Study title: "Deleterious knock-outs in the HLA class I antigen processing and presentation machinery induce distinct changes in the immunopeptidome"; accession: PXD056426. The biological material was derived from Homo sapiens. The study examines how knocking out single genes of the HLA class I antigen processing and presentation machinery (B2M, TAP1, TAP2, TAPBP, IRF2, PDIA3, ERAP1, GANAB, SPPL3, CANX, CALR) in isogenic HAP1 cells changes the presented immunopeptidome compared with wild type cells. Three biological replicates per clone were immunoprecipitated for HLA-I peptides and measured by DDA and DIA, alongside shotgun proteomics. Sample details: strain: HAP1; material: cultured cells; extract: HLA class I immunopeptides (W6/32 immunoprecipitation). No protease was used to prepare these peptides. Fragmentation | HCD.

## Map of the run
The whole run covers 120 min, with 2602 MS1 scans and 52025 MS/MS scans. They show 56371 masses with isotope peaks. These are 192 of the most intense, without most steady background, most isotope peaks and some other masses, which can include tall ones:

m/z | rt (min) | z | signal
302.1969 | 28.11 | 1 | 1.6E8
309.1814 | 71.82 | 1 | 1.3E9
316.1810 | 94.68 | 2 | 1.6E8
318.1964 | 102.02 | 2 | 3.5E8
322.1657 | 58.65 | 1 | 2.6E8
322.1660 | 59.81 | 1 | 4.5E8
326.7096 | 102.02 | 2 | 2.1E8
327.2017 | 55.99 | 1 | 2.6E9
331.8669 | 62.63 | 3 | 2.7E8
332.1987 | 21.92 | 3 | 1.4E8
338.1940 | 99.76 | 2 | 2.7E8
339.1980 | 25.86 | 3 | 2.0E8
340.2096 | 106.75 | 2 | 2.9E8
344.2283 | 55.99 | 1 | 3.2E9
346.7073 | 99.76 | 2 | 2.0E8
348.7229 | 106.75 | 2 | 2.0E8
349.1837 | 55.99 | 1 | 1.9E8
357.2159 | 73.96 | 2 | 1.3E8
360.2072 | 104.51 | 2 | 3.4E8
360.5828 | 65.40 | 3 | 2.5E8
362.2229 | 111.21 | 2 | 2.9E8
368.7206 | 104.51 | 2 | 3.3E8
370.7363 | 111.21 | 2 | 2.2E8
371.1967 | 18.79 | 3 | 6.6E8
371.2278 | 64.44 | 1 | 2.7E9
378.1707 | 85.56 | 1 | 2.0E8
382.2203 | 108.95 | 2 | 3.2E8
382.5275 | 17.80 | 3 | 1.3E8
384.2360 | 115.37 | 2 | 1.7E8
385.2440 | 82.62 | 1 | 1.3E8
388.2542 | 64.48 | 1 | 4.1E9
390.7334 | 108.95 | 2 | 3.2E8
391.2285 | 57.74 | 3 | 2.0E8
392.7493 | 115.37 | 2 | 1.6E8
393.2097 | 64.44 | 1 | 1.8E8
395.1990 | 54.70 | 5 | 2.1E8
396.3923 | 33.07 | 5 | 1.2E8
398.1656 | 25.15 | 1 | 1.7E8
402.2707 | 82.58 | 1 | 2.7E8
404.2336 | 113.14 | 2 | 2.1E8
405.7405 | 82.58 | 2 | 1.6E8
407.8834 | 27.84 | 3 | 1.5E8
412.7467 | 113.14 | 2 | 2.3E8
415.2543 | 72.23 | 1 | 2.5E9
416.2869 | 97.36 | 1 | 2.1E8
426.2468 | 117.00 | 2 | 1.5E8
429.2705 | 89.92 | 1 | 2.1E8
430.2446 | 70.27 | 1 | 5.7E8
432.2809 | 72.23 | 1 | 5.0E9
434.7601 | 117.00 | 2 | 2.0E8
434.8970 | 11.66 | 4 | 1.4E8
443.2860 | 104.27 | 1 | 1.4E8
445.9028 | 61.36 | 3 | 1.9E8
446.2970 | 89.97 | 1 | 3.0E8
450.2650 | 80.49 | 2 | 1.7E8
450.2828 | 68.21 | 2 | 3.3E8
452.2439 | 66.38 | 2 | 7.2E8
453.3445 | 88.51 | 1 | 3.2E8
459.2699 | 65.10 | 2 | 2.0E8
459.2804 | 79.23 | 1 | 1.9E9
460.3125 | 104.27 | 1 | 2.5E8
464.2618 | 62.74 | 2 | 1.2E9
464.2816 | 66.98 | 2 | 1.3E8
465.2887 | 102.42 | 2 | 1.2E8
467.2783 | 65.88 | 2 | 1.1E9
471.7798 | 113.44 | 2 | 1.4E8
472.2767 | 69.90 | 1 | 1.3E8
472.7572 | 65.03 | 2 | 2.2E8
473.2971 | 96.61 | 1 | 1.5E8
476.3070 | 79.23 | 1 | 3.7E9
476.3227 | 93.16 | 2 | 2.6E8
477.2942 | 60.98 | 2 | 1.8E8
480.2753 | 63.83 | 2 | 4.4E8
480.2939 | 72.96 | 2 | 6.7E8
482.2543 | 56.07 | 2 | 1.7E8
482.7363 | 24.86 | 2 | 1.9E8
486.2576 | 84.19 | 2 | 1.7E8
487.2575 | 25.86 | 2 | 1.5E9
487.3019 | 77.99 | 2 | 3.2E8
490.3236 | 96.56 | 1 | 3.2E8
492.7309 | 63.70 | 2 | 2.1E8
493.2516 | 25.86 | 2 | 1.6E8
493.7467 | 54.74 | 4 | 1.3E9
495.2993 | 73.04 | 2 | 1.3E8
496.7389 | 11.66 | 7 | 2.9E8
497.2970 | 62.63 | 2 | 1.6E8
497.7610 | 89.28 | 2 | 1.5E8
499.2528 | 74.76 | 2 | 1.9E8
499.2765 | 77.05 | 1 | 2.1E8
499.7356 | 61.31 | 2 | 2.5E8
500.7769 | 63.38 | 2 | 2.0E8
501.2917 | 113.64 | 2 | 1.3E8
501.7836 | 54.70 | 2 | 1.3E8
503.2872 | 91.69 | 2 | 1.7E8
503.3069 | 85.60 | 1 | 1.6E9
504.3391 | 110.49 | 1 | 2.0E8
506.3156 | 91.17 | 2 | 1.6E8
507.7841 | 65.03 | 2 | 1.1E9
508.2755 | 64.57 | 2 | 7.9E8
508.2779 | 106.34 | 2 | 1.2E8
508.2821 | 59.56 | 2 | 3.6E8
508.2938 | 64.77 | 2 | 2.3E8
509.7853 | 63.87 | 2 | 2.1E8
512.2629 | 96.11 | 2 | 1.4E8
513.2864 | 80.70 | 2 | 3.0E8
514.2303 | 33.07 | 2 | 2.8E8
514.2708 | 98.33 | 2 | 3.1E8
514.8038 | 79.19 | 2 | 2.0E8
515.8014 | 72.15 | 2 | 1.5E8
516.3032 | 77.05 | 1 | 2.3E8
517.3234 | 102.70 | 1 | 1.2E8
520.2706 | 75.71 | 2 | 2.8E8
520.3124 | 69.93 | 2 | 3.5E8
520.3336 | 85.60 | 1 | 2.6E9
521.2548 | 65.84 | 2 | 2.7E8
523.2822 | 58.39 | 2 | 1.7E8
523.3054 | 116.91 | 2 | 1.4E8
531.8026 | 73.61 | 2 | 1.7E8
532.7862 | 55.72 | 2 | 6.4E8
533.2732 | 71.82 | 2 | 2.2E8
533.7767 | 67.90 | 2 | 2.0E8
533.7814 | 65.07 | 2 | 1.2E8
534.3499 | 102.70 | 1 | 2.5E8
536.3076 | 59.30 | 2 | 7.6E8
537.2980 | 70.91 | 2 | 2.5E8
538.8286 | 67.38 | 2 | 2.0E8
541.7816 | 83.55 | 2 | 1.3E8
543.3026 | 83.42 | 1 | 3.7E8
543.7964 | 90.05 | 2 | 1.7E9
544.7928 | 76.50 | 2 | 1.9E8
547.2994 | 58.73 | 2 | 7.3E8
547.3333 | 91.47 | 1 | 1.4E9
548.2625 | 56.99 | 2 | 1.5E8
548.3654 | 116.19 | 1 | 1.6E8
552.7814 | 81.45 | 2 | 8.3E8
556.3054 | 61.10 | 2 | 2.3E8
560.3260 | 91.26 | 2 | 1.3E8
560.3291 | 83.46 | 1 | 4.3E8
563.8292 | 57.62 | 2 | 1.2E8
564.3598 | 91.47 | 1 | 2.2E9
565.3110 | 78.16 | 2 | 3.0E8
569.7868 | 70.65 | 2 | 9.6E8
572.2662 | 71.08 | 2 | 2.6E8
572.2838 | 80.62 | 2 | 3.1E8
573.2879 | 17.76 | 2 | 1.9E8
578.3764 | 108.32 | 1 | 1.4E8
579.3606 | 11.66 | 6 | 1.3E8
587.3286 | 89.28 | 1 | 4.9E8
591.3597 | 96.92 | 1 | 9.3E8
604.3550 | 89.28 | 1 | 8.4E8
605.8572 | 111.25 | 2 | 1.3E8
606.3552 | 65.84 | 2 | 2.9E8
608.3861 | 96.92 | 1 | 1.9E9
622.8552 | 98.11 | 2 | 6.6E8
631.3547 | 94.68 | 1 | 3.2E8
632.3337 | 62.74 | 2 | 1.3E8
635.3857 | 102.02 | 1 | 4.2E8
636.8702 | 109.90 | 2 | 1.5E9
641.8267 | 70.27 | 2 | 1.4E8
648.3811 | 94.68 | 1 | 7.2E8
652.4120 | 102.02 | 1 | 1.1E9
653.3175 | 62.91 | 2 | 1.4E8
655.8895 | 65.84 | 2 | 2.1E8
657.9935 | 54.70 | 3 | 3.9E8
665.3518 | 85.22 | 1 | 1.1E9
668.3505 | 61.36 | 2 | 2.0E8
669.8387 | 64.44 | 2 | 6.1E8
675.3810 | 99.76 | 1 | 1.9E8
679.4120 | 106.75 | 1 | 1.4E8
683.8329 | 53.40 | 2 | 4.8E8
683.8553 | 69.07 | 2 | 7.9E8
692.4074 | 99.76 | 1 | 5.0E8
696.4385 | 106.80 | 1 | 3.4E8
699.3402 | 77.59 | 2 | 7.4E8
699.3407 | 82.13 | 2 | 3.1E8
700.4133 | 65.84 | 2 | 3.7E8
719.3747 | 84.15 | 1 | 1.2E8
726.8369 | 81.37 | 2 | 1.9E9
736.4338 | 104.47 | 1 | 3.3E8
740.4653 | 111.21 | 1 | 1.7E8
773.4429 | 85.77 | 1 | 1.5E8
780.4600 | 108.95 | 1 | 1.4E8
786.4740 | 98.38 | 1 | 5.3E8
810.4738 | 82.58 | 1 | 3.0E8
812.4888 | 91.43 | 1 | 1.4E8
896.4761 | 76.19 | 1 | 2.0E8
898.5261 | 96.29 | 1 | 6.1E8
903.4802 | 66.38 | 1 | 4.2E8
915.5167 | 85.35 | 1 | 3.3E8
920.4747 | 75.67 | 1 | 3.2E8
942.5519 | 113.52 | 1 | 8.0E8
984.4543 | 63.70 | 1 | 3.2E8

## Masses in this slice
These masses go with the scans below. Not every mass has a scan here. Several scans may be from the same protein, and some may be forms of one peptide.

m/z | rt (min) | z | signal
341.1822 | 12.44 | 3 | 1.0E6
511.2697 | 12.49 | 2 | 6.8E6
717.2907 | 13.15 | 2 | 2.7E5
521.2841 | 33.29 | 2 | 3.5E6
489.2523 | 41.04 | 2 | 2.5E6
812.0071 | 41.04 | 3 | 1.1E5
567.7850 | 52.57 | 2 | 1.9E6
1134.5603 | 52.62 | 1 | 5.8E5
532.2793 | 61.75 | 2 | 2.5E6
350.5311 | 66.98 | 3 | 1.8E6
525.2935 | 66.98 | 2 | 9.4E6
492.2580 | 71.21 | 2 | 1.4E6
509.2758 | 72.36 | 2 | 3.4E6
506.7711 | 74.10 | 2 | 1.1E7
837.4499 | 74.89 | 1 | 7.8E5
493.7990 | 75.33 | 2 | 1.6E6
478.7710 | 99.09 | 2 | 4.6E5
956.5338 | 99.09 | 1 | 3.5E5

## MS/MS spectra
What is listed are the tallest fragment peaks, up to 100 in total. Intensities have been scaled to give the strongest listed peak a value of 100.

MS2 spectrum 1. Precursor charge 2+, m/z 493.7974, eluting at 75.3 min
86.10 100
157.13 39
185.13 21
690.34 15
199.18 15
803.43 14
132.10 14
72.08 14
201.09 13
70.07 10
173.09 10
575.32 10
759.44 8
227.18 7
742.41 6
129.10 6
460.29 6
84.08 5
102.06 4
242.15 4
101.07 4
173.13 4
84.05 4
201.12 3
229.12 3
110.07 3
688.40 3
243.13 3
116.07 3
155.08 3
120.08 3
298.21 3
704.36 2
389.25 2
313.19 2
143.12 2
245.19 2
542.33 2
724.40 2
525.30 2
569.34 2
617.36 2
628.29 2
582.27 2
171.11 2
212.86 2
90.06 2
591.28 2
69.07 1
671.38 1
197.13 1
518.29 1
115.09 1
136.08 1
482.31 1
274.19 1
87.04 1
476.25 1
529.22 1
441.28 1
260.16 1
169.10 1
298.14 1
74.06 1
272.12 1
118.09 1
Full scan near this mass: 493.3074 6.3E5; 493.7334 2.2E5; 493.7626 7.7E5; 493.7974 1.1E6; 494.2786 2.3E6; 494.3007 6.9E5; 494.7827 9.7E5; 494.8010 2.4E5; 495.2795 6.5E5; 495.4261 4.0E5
Peak labels:
* 132.10 = y1
* 245.19 = y2
* 201.09 = b2
* 671.38 = b6
* 742.41 = b7
* 227.18 = y2-H2O
* 298.21 = y3-H2O
* 525.30 = b5-H2O
* 724.40 = b7-H2O
* 173.09 = a2
* 313.19 = int(LQA)
* 441.28 = int(KLQA)
* 74.06 = imm T
* 84.05 = imm E-H2O
* 84.08 = imm K-NH3
* 86.10 = imm L/I
* 101.07 = imm Q
* 102.06 = imm E
Sequences that fit: {"AETKLQAIL": "80%", "LAQKTAELL": "5%"}
The evidence is split between these peptides.
From: Bifunctional glutamate/proline--tRNA ligase (EPRS1, P07814), if the peptide is right

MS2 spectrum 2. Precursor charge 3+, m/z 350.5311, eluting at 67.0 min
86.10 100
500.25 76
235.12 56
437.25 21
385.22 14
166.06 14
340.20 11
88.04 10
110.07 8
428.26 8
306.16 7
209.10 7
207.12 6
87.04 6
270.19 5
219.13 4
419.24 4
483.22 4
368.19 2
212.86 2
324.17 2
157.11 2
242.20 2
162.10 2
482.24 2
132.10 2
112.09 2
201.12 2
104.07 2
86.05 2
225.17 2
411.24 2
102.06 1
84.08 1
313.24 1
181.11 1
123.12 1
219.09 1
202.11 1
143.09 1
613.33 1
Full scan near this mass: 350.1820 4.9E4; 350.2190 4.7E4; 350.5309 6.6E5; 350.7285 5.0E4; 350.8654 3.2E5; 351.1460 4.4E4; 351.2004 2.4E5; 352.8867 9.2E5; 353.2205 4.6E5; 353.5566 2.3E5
Peak labels:
* 132.10 = y1
* 340.20 = y3
* 437.25 = y4
* 219.13 = y4²⁺
* 270.19 = b2
* 385.22 = b3
* 500.25 = b4
* 613.33 = b5
* 419.24 = y4-H2O
* 368.19 = b3-NH3
* 482.24 = b4-H2O
* 483.22 = b4-NH3
* 242.20 = a2
* 181.11 = int(HA-CO)
* 207.12 = int(PH-CO)
* 209.10 = int(HA)
* 235.12 = int(PH)
* 306.16 = int(PHA)
* 86.10 = imm L/I
* 88.04 = imm D
* 110.07 = imm H
* 112.09 = imm R-NH3
Sequences that fit: {"RLDDLPHAL": "99%"}
From: Hemoglobin subunit theta-1 (HBQ1, P09105) (or a close relative)

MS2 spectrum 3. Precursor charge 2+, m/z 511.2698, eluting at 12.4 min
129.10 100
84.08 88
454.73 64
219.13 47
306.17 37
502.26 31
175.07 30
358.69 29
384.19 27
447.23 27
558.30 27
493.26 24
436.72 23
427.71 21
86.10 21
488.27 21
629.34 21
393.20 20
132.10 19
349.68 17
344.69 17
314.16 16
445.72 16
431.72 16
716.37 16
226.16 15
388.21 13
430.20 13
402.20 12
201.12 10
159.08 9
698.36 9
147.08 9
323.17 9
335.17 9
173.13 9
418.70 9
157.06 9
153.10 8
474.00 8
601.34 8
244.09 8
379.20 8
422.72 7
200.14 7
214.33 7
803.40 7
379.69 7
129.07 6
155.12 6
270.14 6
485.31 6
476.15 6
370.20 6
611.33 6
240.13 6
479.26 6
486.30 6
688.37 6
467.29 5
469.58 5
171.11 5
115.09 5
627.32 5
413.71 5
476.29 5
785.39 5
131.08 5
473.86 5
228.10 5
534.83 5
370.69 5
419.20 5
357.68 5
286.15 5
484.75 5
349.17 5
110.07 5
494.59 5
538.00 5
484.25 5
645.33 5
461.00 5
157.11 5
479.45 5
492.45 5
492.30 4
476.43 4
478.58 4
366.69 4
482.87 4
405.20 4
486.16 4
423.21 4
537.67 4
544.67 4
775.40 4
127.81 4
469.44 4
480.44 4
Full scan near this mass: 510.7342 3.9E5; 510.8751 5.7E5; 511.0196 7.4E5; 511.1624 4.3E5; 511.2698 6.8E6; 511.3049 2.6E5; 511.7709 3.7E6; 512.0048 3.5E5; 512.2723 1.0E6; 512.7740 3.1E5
Peak labels:
* 132.10 = y1
* 219.13 = y2
* 306.17 = y3
* 393.20 = y4
* 286.15 = b2
* 430.20 = b4
* 558.30 = b5
* 629.34 = b6
* 716.37 = b7
* 358.69 = b7²⁺
* 803.40 = b8
* 402.20 = b8²⁺
* 445.72 = b9²⁺
* 201.12 = y2-H2O
* 611.33 = b6-H2O
* 698.36 = b7-H2O
* 349.68 = b7-H2O²⁺
* 785.39 = b8-H2O
* 436.72 = b9-H2O²⁺
* 601.34 = a6
* 688.37 = a7
* 775.40 = a8
* 502.26 = p-H2O²⁺
* 84.08 = imm K-NH3
* 86.10 = imm L/I
Sequences that fit: {"RESGKASSSL": "99%"}
From: Protein kinase C iota type (PRKCI, P41743)

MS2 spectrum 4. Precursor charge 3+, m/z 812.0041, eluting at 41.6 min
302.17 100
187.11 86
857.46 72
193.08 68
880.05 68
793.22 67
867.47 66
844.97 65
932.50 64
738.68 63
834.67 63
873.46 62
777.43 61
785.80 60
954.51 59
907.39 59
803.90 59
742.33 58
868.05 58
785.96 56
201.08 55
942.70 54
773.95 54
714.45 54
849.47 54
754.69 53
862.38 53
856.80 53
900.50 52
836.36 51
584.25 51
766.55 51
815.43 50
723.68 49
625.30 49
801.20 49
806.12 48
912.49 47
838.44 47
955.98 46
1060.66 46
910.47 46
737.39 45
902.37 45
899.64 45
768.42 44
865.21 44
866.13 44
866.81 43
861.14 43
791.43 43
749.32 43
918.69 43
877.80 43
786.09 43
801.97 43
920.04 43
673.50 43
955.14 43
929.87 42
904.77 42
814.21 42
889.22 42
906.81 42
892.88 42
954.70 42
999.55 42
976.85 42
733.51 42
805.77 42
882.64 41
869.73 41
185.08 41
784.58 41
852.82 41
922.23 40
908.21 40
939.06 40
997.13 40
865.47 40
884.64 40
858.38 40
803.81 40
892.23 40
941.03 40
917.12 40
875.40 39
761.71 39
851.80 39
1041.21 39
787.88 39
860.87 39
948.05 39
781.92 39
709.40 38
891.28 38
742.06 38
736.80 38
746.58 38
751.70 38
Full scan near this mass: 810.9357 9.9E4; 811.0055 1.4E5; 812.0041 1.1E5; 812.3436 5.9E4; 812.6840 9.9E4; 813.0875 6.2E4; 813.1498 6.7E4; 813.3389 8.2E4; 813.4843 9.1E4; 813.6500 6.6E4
Peak labels: none made
Sequences that fit: none found

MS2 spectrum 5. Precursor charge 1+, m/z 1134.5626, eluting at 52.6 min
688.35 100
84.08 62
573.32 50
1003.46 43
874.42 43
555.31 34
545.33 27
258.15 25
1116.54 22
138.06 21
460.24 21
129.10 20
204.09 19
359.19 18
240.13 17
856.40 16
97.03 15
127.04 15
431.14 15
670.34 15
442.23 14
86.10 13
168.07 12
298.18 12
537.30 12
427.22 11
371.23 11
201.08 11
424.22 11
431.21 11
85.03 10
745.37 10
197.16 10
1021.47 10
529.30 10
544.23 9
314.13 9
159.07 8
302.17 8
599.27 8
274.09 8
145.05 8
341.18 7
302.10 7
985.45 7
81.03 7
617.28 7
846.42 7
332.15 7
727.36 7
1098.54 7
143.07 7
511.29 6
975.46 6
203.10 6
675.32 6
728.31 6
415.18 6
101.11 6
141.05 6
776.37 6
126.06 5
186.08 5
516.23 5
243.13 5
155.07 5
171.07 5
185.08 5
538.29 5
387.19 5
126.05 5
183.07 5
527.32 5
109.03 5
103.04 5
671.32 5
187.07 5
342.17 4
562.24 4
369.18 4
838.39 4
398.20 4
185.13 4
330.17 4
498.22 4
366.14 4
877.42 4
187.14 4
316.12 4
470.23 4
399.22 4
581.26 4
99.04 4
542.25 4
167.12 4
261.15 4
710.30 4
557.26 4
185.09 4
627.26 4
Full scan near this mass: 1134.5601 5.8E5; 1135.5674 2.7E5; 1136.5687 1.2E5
Peak labels:
* 261.15 = y2
* 562.24 = y5
* 675.32 = y6
* 776.37 = y7
* 877.42 = y8
* 258.15 = b2
* 359.19 = b3
* 460.24 = b4
* 573.32 = b5
* 688.35 = b6
* 745.37 = b7
* 874.42 = b8
* 1003.46 = b9
* 243.13 = y2-H2O
* 544.23 = y5-H2O
* 555.31 = b5-H2O
* 670.34 = b6-H2O
* 671.32 = b6-NH3
* 727.36 = b7-H2O
* 856.40 = b8-H2O
* 985.45 = b9-H2O
* 101.11 = a1
* 545.33 = a5
* 846.42 = a8
* 975.46 = a9
* 1116.54 = p-H2O
* 185.09 = int(TT-H2O)
* 187.07 = int(GE)
* 203.10 = int(TT)
* 302.10 = int(DGE)
* 314.13 = int(ETT-H2O)
* 316.12 = int(GEE)
* 330.17 = int(TID)
* 332.15 = int(ETT)
* 387.19 = int(TIDG)
* 415.18 = int(IDGE)
* 431.14 = int(DGEE)
* 431.21 = int(TTID)
* 84.08 = imm K-NH3
* 86.10 = imm L/I
Sequences that fit: {"KETTIDGEEL": "99%"}
From: Kinesin-like protein KIF11 (KIF11, P52732)

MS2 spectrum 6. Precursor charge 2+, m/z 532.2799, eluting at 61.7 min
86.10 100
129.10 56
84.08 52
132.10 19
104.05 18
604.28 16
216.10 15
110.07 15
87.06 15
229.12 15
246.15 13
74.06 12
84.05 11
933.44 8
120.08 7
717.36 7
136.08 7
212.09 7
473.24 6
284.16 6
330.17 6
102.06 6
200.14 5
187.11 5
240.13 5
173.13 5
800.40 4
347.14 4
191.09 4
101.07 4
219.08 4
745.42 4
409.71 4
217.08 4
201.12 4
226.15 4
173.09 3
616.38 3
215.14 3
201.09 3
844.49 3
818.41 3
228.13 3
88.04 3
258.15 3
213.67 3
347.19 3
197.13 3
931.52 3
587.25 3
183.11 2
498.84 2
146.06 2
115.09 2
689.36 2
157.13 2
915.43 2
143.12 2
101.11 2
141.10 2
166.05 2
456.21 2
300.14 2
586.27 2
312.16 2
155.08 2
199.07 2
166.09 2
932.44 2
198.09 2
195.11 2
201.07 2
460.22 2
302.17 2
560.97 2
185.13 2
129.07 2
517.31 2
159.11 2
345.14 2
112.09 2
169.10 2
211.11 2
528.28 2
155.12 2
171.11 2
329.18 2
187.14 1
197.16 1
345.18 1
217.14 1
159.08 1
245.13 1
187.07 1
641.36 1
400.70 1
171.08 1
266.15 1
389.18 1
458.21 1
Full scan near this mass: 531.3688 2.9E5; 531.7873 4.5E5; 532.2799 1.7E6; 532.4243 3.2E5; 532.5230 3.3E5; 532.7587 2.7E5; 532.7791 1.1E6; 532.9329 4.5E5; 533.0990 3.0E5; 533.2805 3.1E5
Peak labels:
* 132.10 = y1
* 246.15 = y2
* 347.19 = y3
* 258.15 = b2
* 345.18 = b3
* 473.24 = b4
* 604.28 = b5
* 717.36 = b6
* 818.41 = b7
* 409.71 = b7²⁺
* 228.13 = y2-H2O
* 229.12 = y2-NH3
* 329.18 = y3-H2O
* 330.17 = y3-NH3
* 240.13 = b2-H2O
* 456.21 = b4-NH3
* 586.27 = b5-H2O
* 587.25 = b5-NH3
* 800.40 = b7-H2O
* 400.70 = b7-H2O²⁺
* 915.43 = b8-NH3
* 458.21 = b8-NH3²⁺
* 101.11 = a1
* 689.36 = a6
* 345.14 = int(ESQ)
* 347.14 = int(SQM)
* 460.22 = int(SQML)
* 74.06 = imm T
* 84.05 = imm E-H2O
* 84.08 = imm K-NH3
* 86.10 = imm L/I
* 87.06 = imm N
* 101.07 = imm Q
* 102.06 = imm E
* 104.05 = imm M
Sequences that fit: {"KESQMLTNL": "99%"}
From: Centromere protein U (CENPU, Q71F23)

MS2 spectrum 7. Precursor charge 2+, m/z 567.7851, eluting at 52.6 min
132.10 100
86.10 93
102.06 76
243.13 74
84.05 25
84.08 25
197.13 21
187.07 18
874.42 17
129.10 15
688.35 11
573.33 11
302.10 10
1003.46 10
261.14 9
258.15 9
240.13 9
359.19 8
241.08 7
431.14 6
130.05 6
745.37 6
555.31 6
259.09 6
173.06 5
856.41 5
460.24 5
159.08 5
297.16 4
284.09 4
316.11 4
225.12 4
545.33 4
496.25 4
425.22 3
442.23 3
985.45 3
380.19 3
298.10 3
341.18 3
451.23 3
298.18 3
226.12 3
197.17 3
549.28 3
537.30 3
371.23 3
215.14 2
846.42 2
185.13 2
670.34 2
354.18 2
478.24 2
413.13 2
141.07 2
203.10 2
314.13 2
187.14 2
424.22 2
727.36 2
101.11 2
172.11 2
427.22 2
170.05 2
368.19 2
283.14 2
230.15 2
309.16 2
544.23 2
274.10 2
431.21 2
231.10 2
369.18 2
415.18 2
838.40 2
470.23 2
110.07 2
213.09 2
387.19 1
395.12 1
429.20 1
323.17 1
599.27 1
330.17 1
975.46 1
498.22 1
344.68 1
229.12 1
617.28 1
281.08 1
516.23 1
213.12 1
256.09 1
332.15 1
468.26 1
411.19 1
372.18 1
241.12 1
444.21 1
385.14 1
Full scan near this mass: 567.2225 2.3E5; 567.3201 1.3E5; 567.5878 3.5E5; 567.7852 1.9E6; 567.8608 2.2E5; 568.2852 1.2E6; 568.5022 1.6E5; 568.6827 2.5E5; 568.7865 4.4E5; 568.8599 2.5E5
Same neutral mass as scan 5, in a different charge state and at about the same time. Shared peaks include scan 5's b3, b4, b5, b6, b7, b8, b9 and y2.
Peak labels:
* 132.10 = y1
* 261.14 = y2
* 258.15 = b2
* 359.19 = b3
* 460.24 = b4
* 573.33 = b5
* 688.35 = b6
* 344.68 = b6²⁺
* 745.37 = b7
* 874.42 = b8
* 1003.46 = b9
* 243.13 = y2-H2O
* 372.18 = y3-H2O
* 429.20 = y4-H2O
* 544.23 = y5-H2O
* 240.13 = b2-H2O
* 241.12 = b2-NH3
* 341.18 = b3-H2O
* 442.23 = b4-H2O
* 555.31 = b5-H2O
* 670.34 = b6-H2O
* 727.36 = b7-H2O
* 856.41 = b8-H2O
* 985.45 = b9-H2O
* 101.11 = a1
* 230.15 = a2
* 545.33 = a5
* 846.42 = a8
* 975.46 = a9
* 159.08 = int(GE-CO)
* 173.06 = int(DG)
* 187.07 = int(GE)
* 187.14 = int(TI-CO)
* 197.13 = int(TI-H2O)
* 203.10 = int(TT)
* 213.09 = int(ET-H2O)
* 215.14 = int(TI)
* 229.12 = int(ID)
* 231.10 = int(ET)
* 241.08 = int(EE-H2O)
* 259.09 = int(EE)
* 284.09 = int(DGE-H2O)
* 298.10 = int(GEE-H2O)
* 302.10 = int(DGE)
* 314.13 = int(ETT-H2O)
* 316.11 = int(GEE)
* 330.17 = int(TID)
* 332.15 = int(ETT)
* 387.19 = int(TIDG)
* 415.18 = int(IDGE)
* 431.14 = int(DGEE)
* 431.21 = int(TTID)
* 84.05 = imm E-H2O
* 84.08 = imm K-NH3
* 86.10 = imm L/I
* 102.06 = imm E
Sequences that fit: {"KETTIDGEEL": "99%"}
From: Kinesin-like protein KIF11 (KIF11, P52732)

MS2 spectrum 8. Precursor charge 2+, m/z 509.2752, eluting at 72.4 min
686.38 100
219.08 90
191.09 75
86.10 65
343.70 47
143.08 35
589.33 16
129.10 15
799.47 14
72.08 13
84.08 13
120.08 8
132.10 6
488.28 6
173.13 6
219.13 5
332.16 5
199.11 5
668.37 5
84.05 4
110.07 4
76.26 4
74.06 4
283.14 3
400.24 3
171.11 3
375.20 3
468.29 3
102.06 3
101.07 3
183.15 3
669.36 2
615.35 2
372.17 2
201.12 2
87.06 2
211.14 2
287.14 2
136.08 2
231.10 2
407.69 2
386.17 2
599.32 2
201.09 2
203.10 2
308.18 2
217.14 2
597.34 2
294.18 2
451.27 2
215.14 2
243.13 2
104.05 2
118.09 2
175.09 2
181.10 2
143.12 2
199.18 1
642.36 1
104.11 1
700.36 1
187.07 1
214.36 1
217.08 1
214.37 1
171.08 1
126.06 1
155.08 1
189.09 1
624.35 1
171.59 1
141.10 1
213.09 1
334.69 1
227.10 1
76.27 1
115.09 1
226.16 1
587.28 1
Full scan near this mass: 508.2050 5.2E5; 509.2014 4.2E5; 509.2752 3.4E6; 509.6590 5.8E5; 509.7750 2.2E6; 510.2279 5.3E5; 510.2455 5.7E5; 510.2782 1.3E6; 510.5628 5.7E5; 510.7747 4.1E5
Peak labels:
* 375.20 = y3
* 488.28 = y4
* 589.33 = y5
* 686.38 = y6
* 343.70 = y6²⁺
* 799.47 = y7
* 400.24 = y7²⁺
* 219.08 = b2
* 332.16 = b3
* 201.09 = y2-H2O
* 668.37 = y6-H2O
* 669.36 = y6-NH3
* 334.69 = y6-H2O²⁺
* 191.09 = a2
* 171.11 = int(PT-CO)
* 181.10 = int(PT-H2O)
* 183.15 = int(LP-CO)
* 199.11 = int(PT)
* 211.14 = int(LP)
* 215.14 = int(TL)
* 468.29 = int(PTLR)
* 597.34 = int(PTLRE)
* 74.06 = imm T
* 84.05 = imm E-H2O
* 86.10 = imm L/I
* 102.06 = imm E
* 104.05 = imm M
Sequences that fit: {"SMLPTLREA": "99%"}
From: Peroxisomal biogenesis factor 3 (PEX3, P56589)

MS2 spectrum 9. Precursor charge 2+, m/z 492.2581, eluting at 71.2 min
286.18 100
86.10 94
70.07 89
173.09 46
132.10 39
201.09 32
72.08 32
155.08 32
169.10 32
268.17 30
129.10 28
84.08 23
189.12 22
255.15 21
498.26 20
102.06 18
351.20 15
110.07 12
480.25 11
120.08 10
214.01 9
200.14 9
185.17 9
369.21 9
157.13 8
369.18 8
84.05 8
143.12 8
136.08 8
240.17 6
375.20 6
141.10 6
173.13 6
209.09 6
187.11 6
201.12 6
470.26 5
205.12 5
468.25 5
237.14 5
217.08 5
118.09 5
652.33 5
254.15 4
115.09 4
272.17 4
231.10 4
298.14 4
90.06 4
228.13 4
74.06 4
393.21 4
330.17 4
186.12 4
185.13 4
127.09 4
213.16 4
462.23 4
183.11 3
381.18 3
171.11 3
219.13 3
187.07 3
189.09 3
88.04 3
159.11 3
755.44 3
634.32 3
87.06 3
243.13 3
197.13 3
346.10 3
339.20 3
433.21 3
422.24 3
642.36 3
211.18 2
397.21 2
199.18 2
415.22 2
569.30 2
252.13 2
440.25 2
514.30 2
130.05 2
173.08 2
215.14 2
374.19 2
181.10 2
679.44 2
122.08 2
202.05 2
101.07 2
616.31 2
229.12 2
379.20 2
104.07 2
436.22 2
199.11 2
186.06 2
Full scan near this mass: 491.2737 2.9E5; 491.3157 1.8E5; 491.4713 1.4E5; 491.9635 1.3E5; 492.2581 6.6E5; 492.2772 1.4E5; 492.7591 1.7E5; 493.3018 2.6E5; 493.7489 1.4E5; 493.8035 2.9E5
Peak labels:
* 132.10 = y1
* 189.12 = y2
* 286.18 = y3
* 415.22 = y4
* 201.09 = b2
* 298.14 = b3
* 369.18 = b4
* 468.25 = b5
* 569.30 = b6
* 171.11 = y2-H2O
* 268.17 = y3-H2O
* 397.21 = y4-H2O
* 498.26 = y5-H2O
* 173.09 = a2
* 440.25 = a5
* 127.09 = int(PG-CO)
* 141.10 = int(PA-CO)
* 155.08 = int(PG)
* 169.10 = int(PA)
* 173.13 = int(VT-CO)
* 183.11 = int(VT-H2O)
* 201.12 = int(VT)
* 231.10 = int(TE)
* 330.17 = int(VTE)
* 369.21 = int(PAVT)
* 70.07 = imm P
* 72.08 = imm V
* 74.06 = imm T
* 84.05 = imm E-H2O
* 86.10 = imm L/I
* 102.06 = imm E
Sequences that fit: {"AEPAVTEPGL": "99%"}
From: DNA methyltransferase 1-associated protein 1 (DMAP1, Q9NPF5)

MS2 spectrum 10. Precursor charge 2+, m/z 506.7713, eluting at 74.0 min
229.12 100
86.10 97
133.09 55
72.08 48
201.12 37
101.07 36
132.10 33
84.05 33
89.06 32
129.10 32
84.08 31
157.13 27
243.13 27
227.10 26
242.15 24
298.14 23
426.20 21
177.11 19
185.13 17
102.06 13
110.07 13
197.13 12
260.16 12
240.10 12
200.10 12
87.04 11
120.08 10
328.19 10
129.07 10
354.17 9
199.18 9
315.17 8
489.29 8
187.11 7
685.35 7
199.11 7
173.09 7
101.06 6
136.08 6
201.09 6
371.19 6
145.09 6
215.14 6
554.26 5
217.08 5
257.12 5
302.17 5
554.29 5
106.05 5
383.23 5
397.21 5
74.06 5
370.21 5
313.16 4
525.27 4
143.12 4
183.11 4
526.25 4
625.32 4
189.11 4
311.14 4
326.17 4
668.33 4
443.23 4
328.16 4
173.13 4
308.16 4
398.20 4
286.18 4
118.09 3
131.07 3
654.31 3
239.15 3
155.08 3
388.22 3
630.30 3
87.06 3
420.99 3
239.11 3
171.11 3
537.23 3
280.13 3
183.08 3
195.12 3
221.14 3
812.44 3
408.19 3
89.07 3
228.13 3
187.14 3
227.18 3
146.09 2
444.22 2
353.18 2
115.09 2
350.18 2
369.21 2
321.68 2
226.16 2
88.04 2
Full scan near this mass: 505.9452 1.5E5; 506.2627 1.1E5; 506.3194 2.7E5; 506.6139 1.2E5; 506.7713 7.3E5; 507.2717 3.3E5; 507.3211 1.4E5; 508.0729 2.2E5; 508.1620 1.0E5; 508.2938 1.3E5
Peak labels:
* 132.10 = y1
* 260.16 = y2
* 388.22 = y3
* 685.35 = y6
* 229.12 = b2
* 328.19 = b3
* 554.29 = b5
* 625.32 = b6
* 242.15 = y2-H2O
* 243.13 = y2-NH3
* 370.21 = y3-H2O
* 371.19 = y3-NH3
* 668.33 = y6-NH3
* 201.12 = a2
* 280.13 = int(PEA-H2O)
* 298.14 = int(PEA)
* 308.16 = int(EVP-H2O)
* 326.17 = int(EVP)
* 328.16 = int(AQQ)
* 397.21 = int(VPEA)
* 426.20 = int(PEAQ)
* 554.26 = int(PEAQQ)
* 72.08 = imm V
* 84.05 = imm E-H2O
* 86.10 = imm L/I
* 101.07 = imm Q
* 102.06 = imm E
Sequences that fit: {"VEVPEAQQL": "99%"}
From: Lysine-specific demethylase 5C (KDM5C, P41229)

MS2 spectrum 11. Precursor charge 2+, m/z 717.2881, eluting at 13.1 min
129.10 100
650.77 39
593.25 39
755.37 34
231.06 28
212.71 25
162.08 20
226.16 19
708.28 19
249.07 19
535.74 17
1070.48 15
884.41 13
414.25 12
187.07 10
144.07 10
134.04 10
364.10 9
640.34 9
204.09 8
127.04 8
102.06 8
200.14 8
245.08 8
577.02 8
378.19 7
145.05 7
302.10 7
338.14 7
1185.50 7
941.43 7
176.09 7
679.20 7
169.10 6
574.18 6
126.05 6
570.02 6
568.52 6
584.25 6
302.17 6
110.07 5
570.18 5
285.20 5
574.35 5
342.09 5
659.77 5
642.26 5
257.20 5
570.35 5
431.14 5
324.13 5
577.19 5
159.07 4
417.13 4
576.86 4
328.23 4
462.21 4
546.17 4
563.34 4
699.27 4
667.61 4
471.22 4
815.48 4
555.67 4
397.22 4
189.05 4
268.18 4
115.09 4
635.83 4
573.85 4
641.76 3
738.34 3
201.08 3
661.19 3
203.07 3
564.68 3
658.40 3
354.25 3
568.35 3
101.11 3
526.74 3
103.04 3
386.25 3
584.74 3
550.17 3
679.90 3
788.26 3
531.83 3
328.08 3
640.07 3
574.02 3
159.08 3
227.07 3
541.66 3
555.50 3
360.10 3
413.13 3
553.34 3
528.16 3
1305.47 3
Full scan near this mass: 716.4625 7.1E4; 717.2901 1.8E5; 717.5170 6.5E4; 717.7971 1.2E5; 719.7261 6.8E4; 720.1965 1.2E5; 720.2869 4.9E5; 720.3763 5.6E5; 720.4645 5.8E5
Peak labels:
* 134.04 = y1
* 249.07 = y2
* 364.10 = y3
* 550.17 = y5
* 679.20 = y6
* 1305.47 = y11
* 285.20 = b2
* 414.25 = b3
* 640.34 = b5
* 755.37 = b6
* 378.19 = b6²⁺
* 884.41 = b7
* 941.43 = b8
* 471.22 = b8²⁺
* 1070.48 = b9
* 535.74 = b9²⁺
* 1185.50 = b10
* 593.25 = b10²⁺
* 650.77 = b11²⁺
* 231.06 = y2-H2O
* 661.19 = y6-H2O
* 268.18 = b2-NH3
* 397.22 = b3-NH3
* 738.34 = b6-NH3
* 462.21 = b8-H2O²⁺
* 526.74 = b9-H2O²⁺
* 584.25 = b10-H2O²⁺
* 584.74 = b10-NH3²⁺
* 641.76 = b11-H2O²⁺
* 642.26 = b11-NH3²⁺
* 101.11 = a1
* 386.25 = a3
* 708.28 = p-H2O²⁺
* 159.08 = int(EG-CO)
* 187.07 = int(EG)
* 227.07 = int(ED-H2O)
* 245.08 = int(ED)
* 302.10 = int(DEG)
* 342.09 = int(EDD-H2O)
* 360.10 = int(EDD)
* 417.13 = int(GEDD)
* 431.14 = int(EDEG)
* 102.06 = imm E
Sequences that fit: {"KREPEDEGEDDD": "99%"}
From: Acidic leucine-rich nuclear phosphoprotein 32 family member A (ANP32A, P39687)

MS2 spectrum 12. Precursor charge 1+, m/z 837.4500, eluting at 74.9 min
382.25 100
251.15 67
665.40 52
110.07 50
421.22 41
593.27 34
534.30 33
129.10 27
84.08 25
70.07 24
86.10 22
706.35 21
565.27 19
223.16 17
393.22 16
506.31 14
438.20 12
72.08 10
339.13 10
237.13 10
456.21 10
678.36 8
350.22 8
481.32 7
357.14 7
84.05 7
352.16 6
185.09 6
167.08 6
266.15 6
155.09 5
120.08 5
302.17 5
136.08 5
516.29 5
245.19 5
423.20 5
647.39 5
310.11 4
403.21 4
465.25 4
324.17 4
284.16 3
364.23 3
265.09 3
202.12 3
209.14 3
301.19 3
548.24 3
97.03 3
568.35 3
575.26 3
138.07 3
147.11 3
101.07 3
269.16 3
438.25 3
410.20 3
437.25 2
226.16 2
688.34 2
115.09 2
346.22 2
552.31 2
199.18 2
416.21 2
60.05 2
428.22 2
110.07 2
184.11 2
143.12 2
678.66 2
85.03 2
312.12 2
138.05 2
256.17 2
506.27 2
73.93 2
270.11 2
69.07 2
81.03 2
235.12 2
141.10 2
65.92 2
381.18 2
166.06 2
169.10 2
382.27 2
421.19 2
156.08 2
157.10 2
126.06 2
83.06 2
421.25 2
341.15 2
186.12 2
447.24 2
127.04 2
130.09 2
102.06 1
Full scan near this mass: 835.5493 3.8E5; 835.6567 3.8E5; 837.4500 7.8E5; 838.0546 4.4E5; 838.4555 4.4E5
Peak labels:
* 245.19 = y2
* 382.25 = y3
* 481.32 = y4
* 568.35 = y5
* 665.40 = y6
* 270.11 = b3
* 357.14 = b4
* 456.21 = b5
* 593.27 = b6
* 706.35 = b7
* 364.23 = y3-H2O
* 647.39 = y6-H2O
* 339.13 = b4-H2O
* 438.20 = b5-H2O
* 575.26 = b6-H2O
* 688.34 = b7-H2O
* 428.22 = a5
* 565.27 = a6
* 678.36 = a7
* 157.10 = int(PS-CO)
* 167.08 = int(PS-H2O)
* 185.09 = int(PS)
* 209.14 = int(VH-CO)
* 223.16 = int(HL-CO)
* 237.13 = int(VH)
* 251.15 = int(HL)
* 266.15 = int(PSV-H2O)
* 284.16 = int(PSV)
* 324.17 = int(SVH)
* 350.22 = int(VHL)
* 421.22 = int(PSVH)
* 437.25 = int(SVHL)
* 534.30 = int(PSVHL)
* 60.05 = imm S
* 70.07 = imm P
* 72.08 = imm V
* 86.10 = imm L/I
* 110.07 = imm H
Sequences that fit: {"GDPSVHLL": "99%"}
From: F-box/LRR-repeat protein 19 (FBXL19, Q6PCT2)

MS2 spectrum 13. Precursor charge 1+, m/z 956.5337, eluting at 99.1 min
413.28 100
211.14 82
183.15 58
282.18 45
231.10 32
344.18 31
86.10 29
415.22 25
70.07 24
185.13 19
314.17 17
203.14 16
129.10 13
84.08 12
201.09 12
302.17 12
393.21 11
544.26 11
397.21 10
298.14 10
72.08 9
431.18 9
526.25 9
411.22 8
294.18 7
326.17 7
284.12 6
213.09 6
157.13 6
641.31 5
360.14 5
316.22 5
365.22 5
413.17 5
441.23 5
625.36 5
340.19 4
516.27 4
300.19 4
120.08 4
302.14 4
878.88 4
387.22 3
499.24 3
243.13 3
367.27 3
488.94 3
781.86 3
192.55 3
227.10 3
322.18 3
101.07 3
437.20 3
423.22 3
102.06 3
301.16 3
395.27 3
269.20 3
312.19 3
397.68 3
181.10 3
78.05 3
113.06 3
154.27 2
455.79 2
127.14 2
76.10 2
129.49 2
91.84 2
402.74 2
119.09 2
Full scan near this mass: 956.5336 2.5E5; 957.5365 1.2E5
Peak labels:
* 203.14 = y2
* 316.22 = y3
* 413.28 = y4
* 231.10 = b2
* 344.18 = b3
* 415.22 = b4
* 544.26 = b5
* 641.31 = b6
* 185.13 = y2-H2O
* 395.27 = y4-H2O
* 397.21 = b4-H2O
* 526.25 = b5-H2O
* 387.22 = a4
* 516.27 = a5
* 282.18 = int(PIA)
* 298.14 = int(AEP)
* 314.17 = int(ELA)
* 322.18 = int(EPI-H2O)
* 340.19 = int(EPI)
* 411.22 = int(LAEP)
* 70.07 = imm P
* 86.10 = imm L/I
* 102.06 = imm E
Sequences that fit: {"TELAEPIAI": "99%"}
From: Bifunctional glutamate/proline--tRNA ligase (EPRS1, P07814)

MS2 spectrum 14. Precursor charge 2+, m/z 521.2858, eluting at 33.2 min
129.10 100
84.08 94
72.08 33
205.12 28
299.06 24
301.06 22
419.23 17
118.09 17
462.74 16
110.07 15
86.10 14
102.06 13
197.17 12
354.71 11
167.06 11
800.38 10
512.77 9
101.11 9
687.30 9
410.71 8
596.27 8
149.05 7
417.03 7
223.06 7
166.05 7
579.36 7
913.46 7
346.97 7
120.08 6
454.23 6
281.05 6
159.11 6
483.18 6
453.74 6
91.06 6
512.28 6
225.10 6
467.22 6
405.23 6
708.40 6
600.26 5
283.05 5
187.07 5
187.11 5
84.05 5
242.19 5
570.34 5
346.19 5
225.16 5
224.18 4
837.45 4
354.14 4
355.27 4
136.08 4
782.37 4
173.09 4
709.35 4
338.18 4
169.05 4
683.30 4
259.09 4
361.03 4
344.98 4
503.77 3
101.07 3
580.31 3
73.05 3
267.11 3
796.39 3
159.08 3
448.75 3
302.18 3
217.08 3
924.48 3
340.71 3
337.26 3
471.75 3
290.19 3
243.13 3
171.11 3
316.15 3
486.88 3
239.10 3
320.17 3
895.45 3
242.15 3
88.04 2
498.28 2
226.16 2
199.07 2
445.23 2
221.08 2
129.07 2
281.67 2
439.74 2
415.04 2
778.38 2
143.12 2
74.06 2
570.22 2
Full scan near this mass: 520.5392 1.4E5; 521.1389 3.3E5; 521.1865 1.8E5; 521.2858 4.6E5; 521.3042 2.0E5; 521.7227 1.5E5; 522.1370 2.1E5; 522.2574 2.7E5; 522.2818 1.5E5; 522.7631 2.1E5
Peak labels:
* 118.09 = y1
* 205.12 = y2
* 600.26 = y5
* 687.30 = y6
* 800.38 = y7
* 913.46 = y8
* 242.19 = b2
* 355.27 = b3
* 579.36 = b5
* 290.19 = b5²⁺
* 708.40 = b6
* 354.71 = b6²⁺
* 837.45 = b7
* 419.23 = b7²⁺
* 924.48 = b8
* 462.74 = b8²⁺
* 187.11 = y2-H2O
* 316.15 = y3-H2O
* 782.37 = y7-H2O
* 895.45 = y8-H2O
* 224.18 = b2-H2O
* 225.16 = b2-NH3
* 337.26 = b3-H2O
* 281.67 = b5-NH3²⁺
* 346.19 = b6-NH3²⁺
* 410.71 = b7-NH3²⁺
* 453.74 = b8-H2O²⁺
* 454.23 = b8-NH3²⁺
* 101.11 = a1
* 512.28 = p-H2O²⁺
* 512.77 = p-NH3²⁺
* 320.17 = int(LSH-H2O)
* 338.18 = int(LSH)
* 354.14 = int(SHE)
* 467.22 = int(LSHE)
* 483.18 = int(SHEE)
* 72.08 = imm V
* 84.05 = imm E-H2O
* 84.08 = imm K-NH3
* 86.10 = imm L/I
* 102.06 = imm E
* 110.07 = imm H
Sequences that fit: {"KLLSHEESV": "99%"}
From: HMG box-containing protein 1 (HBP1, O60381)

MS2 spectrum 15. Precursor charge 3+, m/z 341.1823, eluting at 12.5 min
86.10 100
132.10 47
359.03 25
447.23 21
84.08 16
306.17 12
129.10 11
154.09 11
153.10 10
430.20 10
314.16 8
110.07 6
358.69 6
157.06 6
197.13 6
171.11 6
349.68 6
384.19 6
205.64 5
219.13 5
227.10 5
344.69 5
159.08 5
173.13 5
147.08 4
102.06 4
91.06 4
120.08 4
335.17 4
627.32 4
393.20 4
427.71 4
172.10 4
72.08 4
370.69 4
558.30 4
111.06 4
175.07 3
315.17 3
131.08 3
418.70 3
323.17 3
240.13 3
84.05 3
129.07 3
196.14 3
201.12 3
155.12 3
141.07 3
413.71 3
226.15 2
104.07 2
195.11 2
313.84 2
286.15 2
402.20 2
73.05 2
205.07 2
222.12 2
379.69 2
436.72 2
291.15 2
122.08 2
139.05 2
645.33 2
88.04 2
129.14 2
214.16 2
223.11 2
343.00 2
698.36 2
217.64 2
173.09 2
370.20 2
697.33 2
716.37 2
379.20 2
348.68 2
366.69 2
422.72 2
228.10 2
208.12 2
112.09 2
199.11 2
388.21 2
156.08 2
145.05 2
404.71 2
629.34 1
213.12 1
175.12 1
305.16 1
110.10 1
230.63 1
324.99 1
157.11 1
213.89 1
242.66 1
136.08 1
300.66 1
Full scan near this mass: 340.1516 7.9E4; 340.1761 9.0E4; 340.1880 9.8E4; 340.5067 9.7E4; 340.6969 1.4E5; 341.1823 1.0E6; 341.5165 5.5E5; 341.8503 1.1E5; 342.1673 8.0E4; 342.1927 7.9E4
Same neutral mass as scan 3, in a different charge state and at about the same time. Recurring here: scan 3's b6, b7, b7²⁺, b8²⁺, y1, y2, y3 and y4.
Peak labels:
* 132.10 = y1
* 219.13 = y2
* 306.17 = y3
* 393.20 = y4
* 286.15 = b2
* 430.20 = b4
* 558.30 = b5
* 629.34 = b6
* 315.17 = b6²⁺
* 716.37 = b7
* 358.69 = b7²⁺
* 402.20 = b8²⁺
* 201.12 = y2-H2O
* 698.36 = b7-H2O
* 349.68 = b7-H2O²⁺
* 436.72 = b9-H2O²⁺
* 131.08 = int(AS-CO)
* 141.07 = int(AS-H2O)
* 147.08 = int(SS-CO)
* 157.06 = int(SS-H2O)
* 159.08 = int(AS)
* 175.07 = int(SS)
* 84.05 = imm E-H2O
* 84.08 = imm K-NH3
* 86.10 = imm L/I
* 102.06 = imm E
* 112.09 = imm R-NH3
Sequences that fit: {"RESGKASSSL": "99%"}
From: Protein kinase C iota type (PRKCI, P41743)

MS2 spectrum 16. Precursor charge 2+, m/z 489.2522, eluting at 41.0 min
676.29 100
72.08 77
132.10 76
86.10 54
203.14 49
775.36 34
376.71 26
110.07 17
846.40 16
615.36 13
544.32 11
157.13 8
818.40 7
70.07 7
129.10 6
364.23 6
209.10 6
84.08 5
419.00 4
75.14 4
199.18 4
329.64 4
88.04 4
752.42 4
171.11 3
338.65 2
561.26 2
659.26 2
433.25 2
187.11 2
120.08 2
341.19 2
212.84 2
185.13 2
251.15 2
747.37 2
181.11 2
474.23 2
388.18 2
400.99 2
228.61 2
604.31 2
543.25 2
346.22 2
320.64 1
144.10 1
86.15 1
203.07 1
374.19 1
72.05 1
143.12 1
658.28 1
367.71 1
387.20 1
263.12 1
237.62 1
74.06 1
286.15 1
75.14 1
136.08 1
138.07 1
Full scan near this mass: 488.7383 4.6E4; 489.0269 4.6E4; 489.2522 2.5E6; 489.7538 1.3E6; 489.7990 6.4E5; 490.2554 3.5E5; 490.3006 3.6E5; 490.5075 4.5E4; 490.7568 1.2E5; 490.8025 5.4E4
Peak labels:
* 132.10 = y1
* 203.14 = y2
* 286.15 = b2
* 387.20 = b3
* 474.23 = b4
* 237.62 = b4²⁺
* 561.26 = b5
* 676.29 = b6
* 338.65 = b6²⁺
* 775.36 = b7
* 388.18 = b7²⁺
* 846.40 = b8
* 185.13 = y2-H2O
* 228.61 = b4-H2O²⁺
* 543.25 = b5-H2O
* 658.28 = b6-H2O
* 659.26 = b6-NH3
* 329.64 = b6-H2O²⁺
* 818.40 = a8
* 143.12 = int(VA-CO)
* 171.11 = int(VA)
* 203.07 = int(SD)
* 72.08 = imm V
* 74.06 = imm T
* 86.10 = imm L/I
* 88.04 = imm D
Sequences that fit: {"RETSSDVAL": "99%"}
From: DNA fragmentation factor subunit alpha (DFFA, O00273)

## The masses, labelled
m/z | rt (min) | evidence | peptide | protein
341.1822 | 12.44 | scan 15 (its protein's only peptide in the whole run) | RESGKASSSL | PRKCI (rests on one peptide)
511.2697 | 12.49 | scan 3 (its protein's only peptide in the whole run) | RESGKASSSL | PRKCI (rests on one peptide)
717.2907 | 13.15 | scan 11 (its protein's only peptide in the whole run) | KREPEDEGEDDD | ANP32A (rests on one peptide)
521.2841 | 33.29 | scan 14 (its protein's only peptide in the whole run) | KLLSHEESV | HBP1 (rests on one peptide)
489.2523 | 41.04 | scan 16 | RETSSDVAL | DFFA
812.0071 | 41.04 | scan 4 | unlabelled | -
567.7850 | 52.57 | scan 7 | KETTIDGEEL | KIF11
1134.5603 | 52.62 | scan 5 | KETTIDGEEL | KIF11
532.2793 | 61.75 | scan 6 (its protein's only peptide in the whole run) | KESQMLTNL | CENPU (rests on one peptide)
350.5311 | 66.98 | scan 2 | RLDDLPHAL | HBQ1 (or a close relative)
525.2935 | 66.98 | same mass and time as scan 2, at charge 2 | RLDDLPHAL | HBQ1 (or a close relative)
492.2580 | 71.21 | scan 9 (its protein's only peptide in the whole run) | AEPAVTEPGL | DMAP1 (rests on one peptide)
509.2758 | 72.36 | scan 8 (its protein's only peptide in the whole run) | SMLPTLREA | PEX3 (rests on one peptide)
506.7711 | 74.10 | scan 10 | VEVPEAQQL | KDM5C
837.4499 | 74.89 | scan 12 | GDPSVHLL | FBXL19
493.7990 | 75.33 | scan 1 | AETKLQAIL (uncertain) | EPRS1, if the peptide is right
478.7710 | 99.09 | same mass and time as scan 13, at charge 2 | TELAEPIAI | EPRS1
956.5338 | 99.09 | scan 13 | TELAEPIAI | EPRS1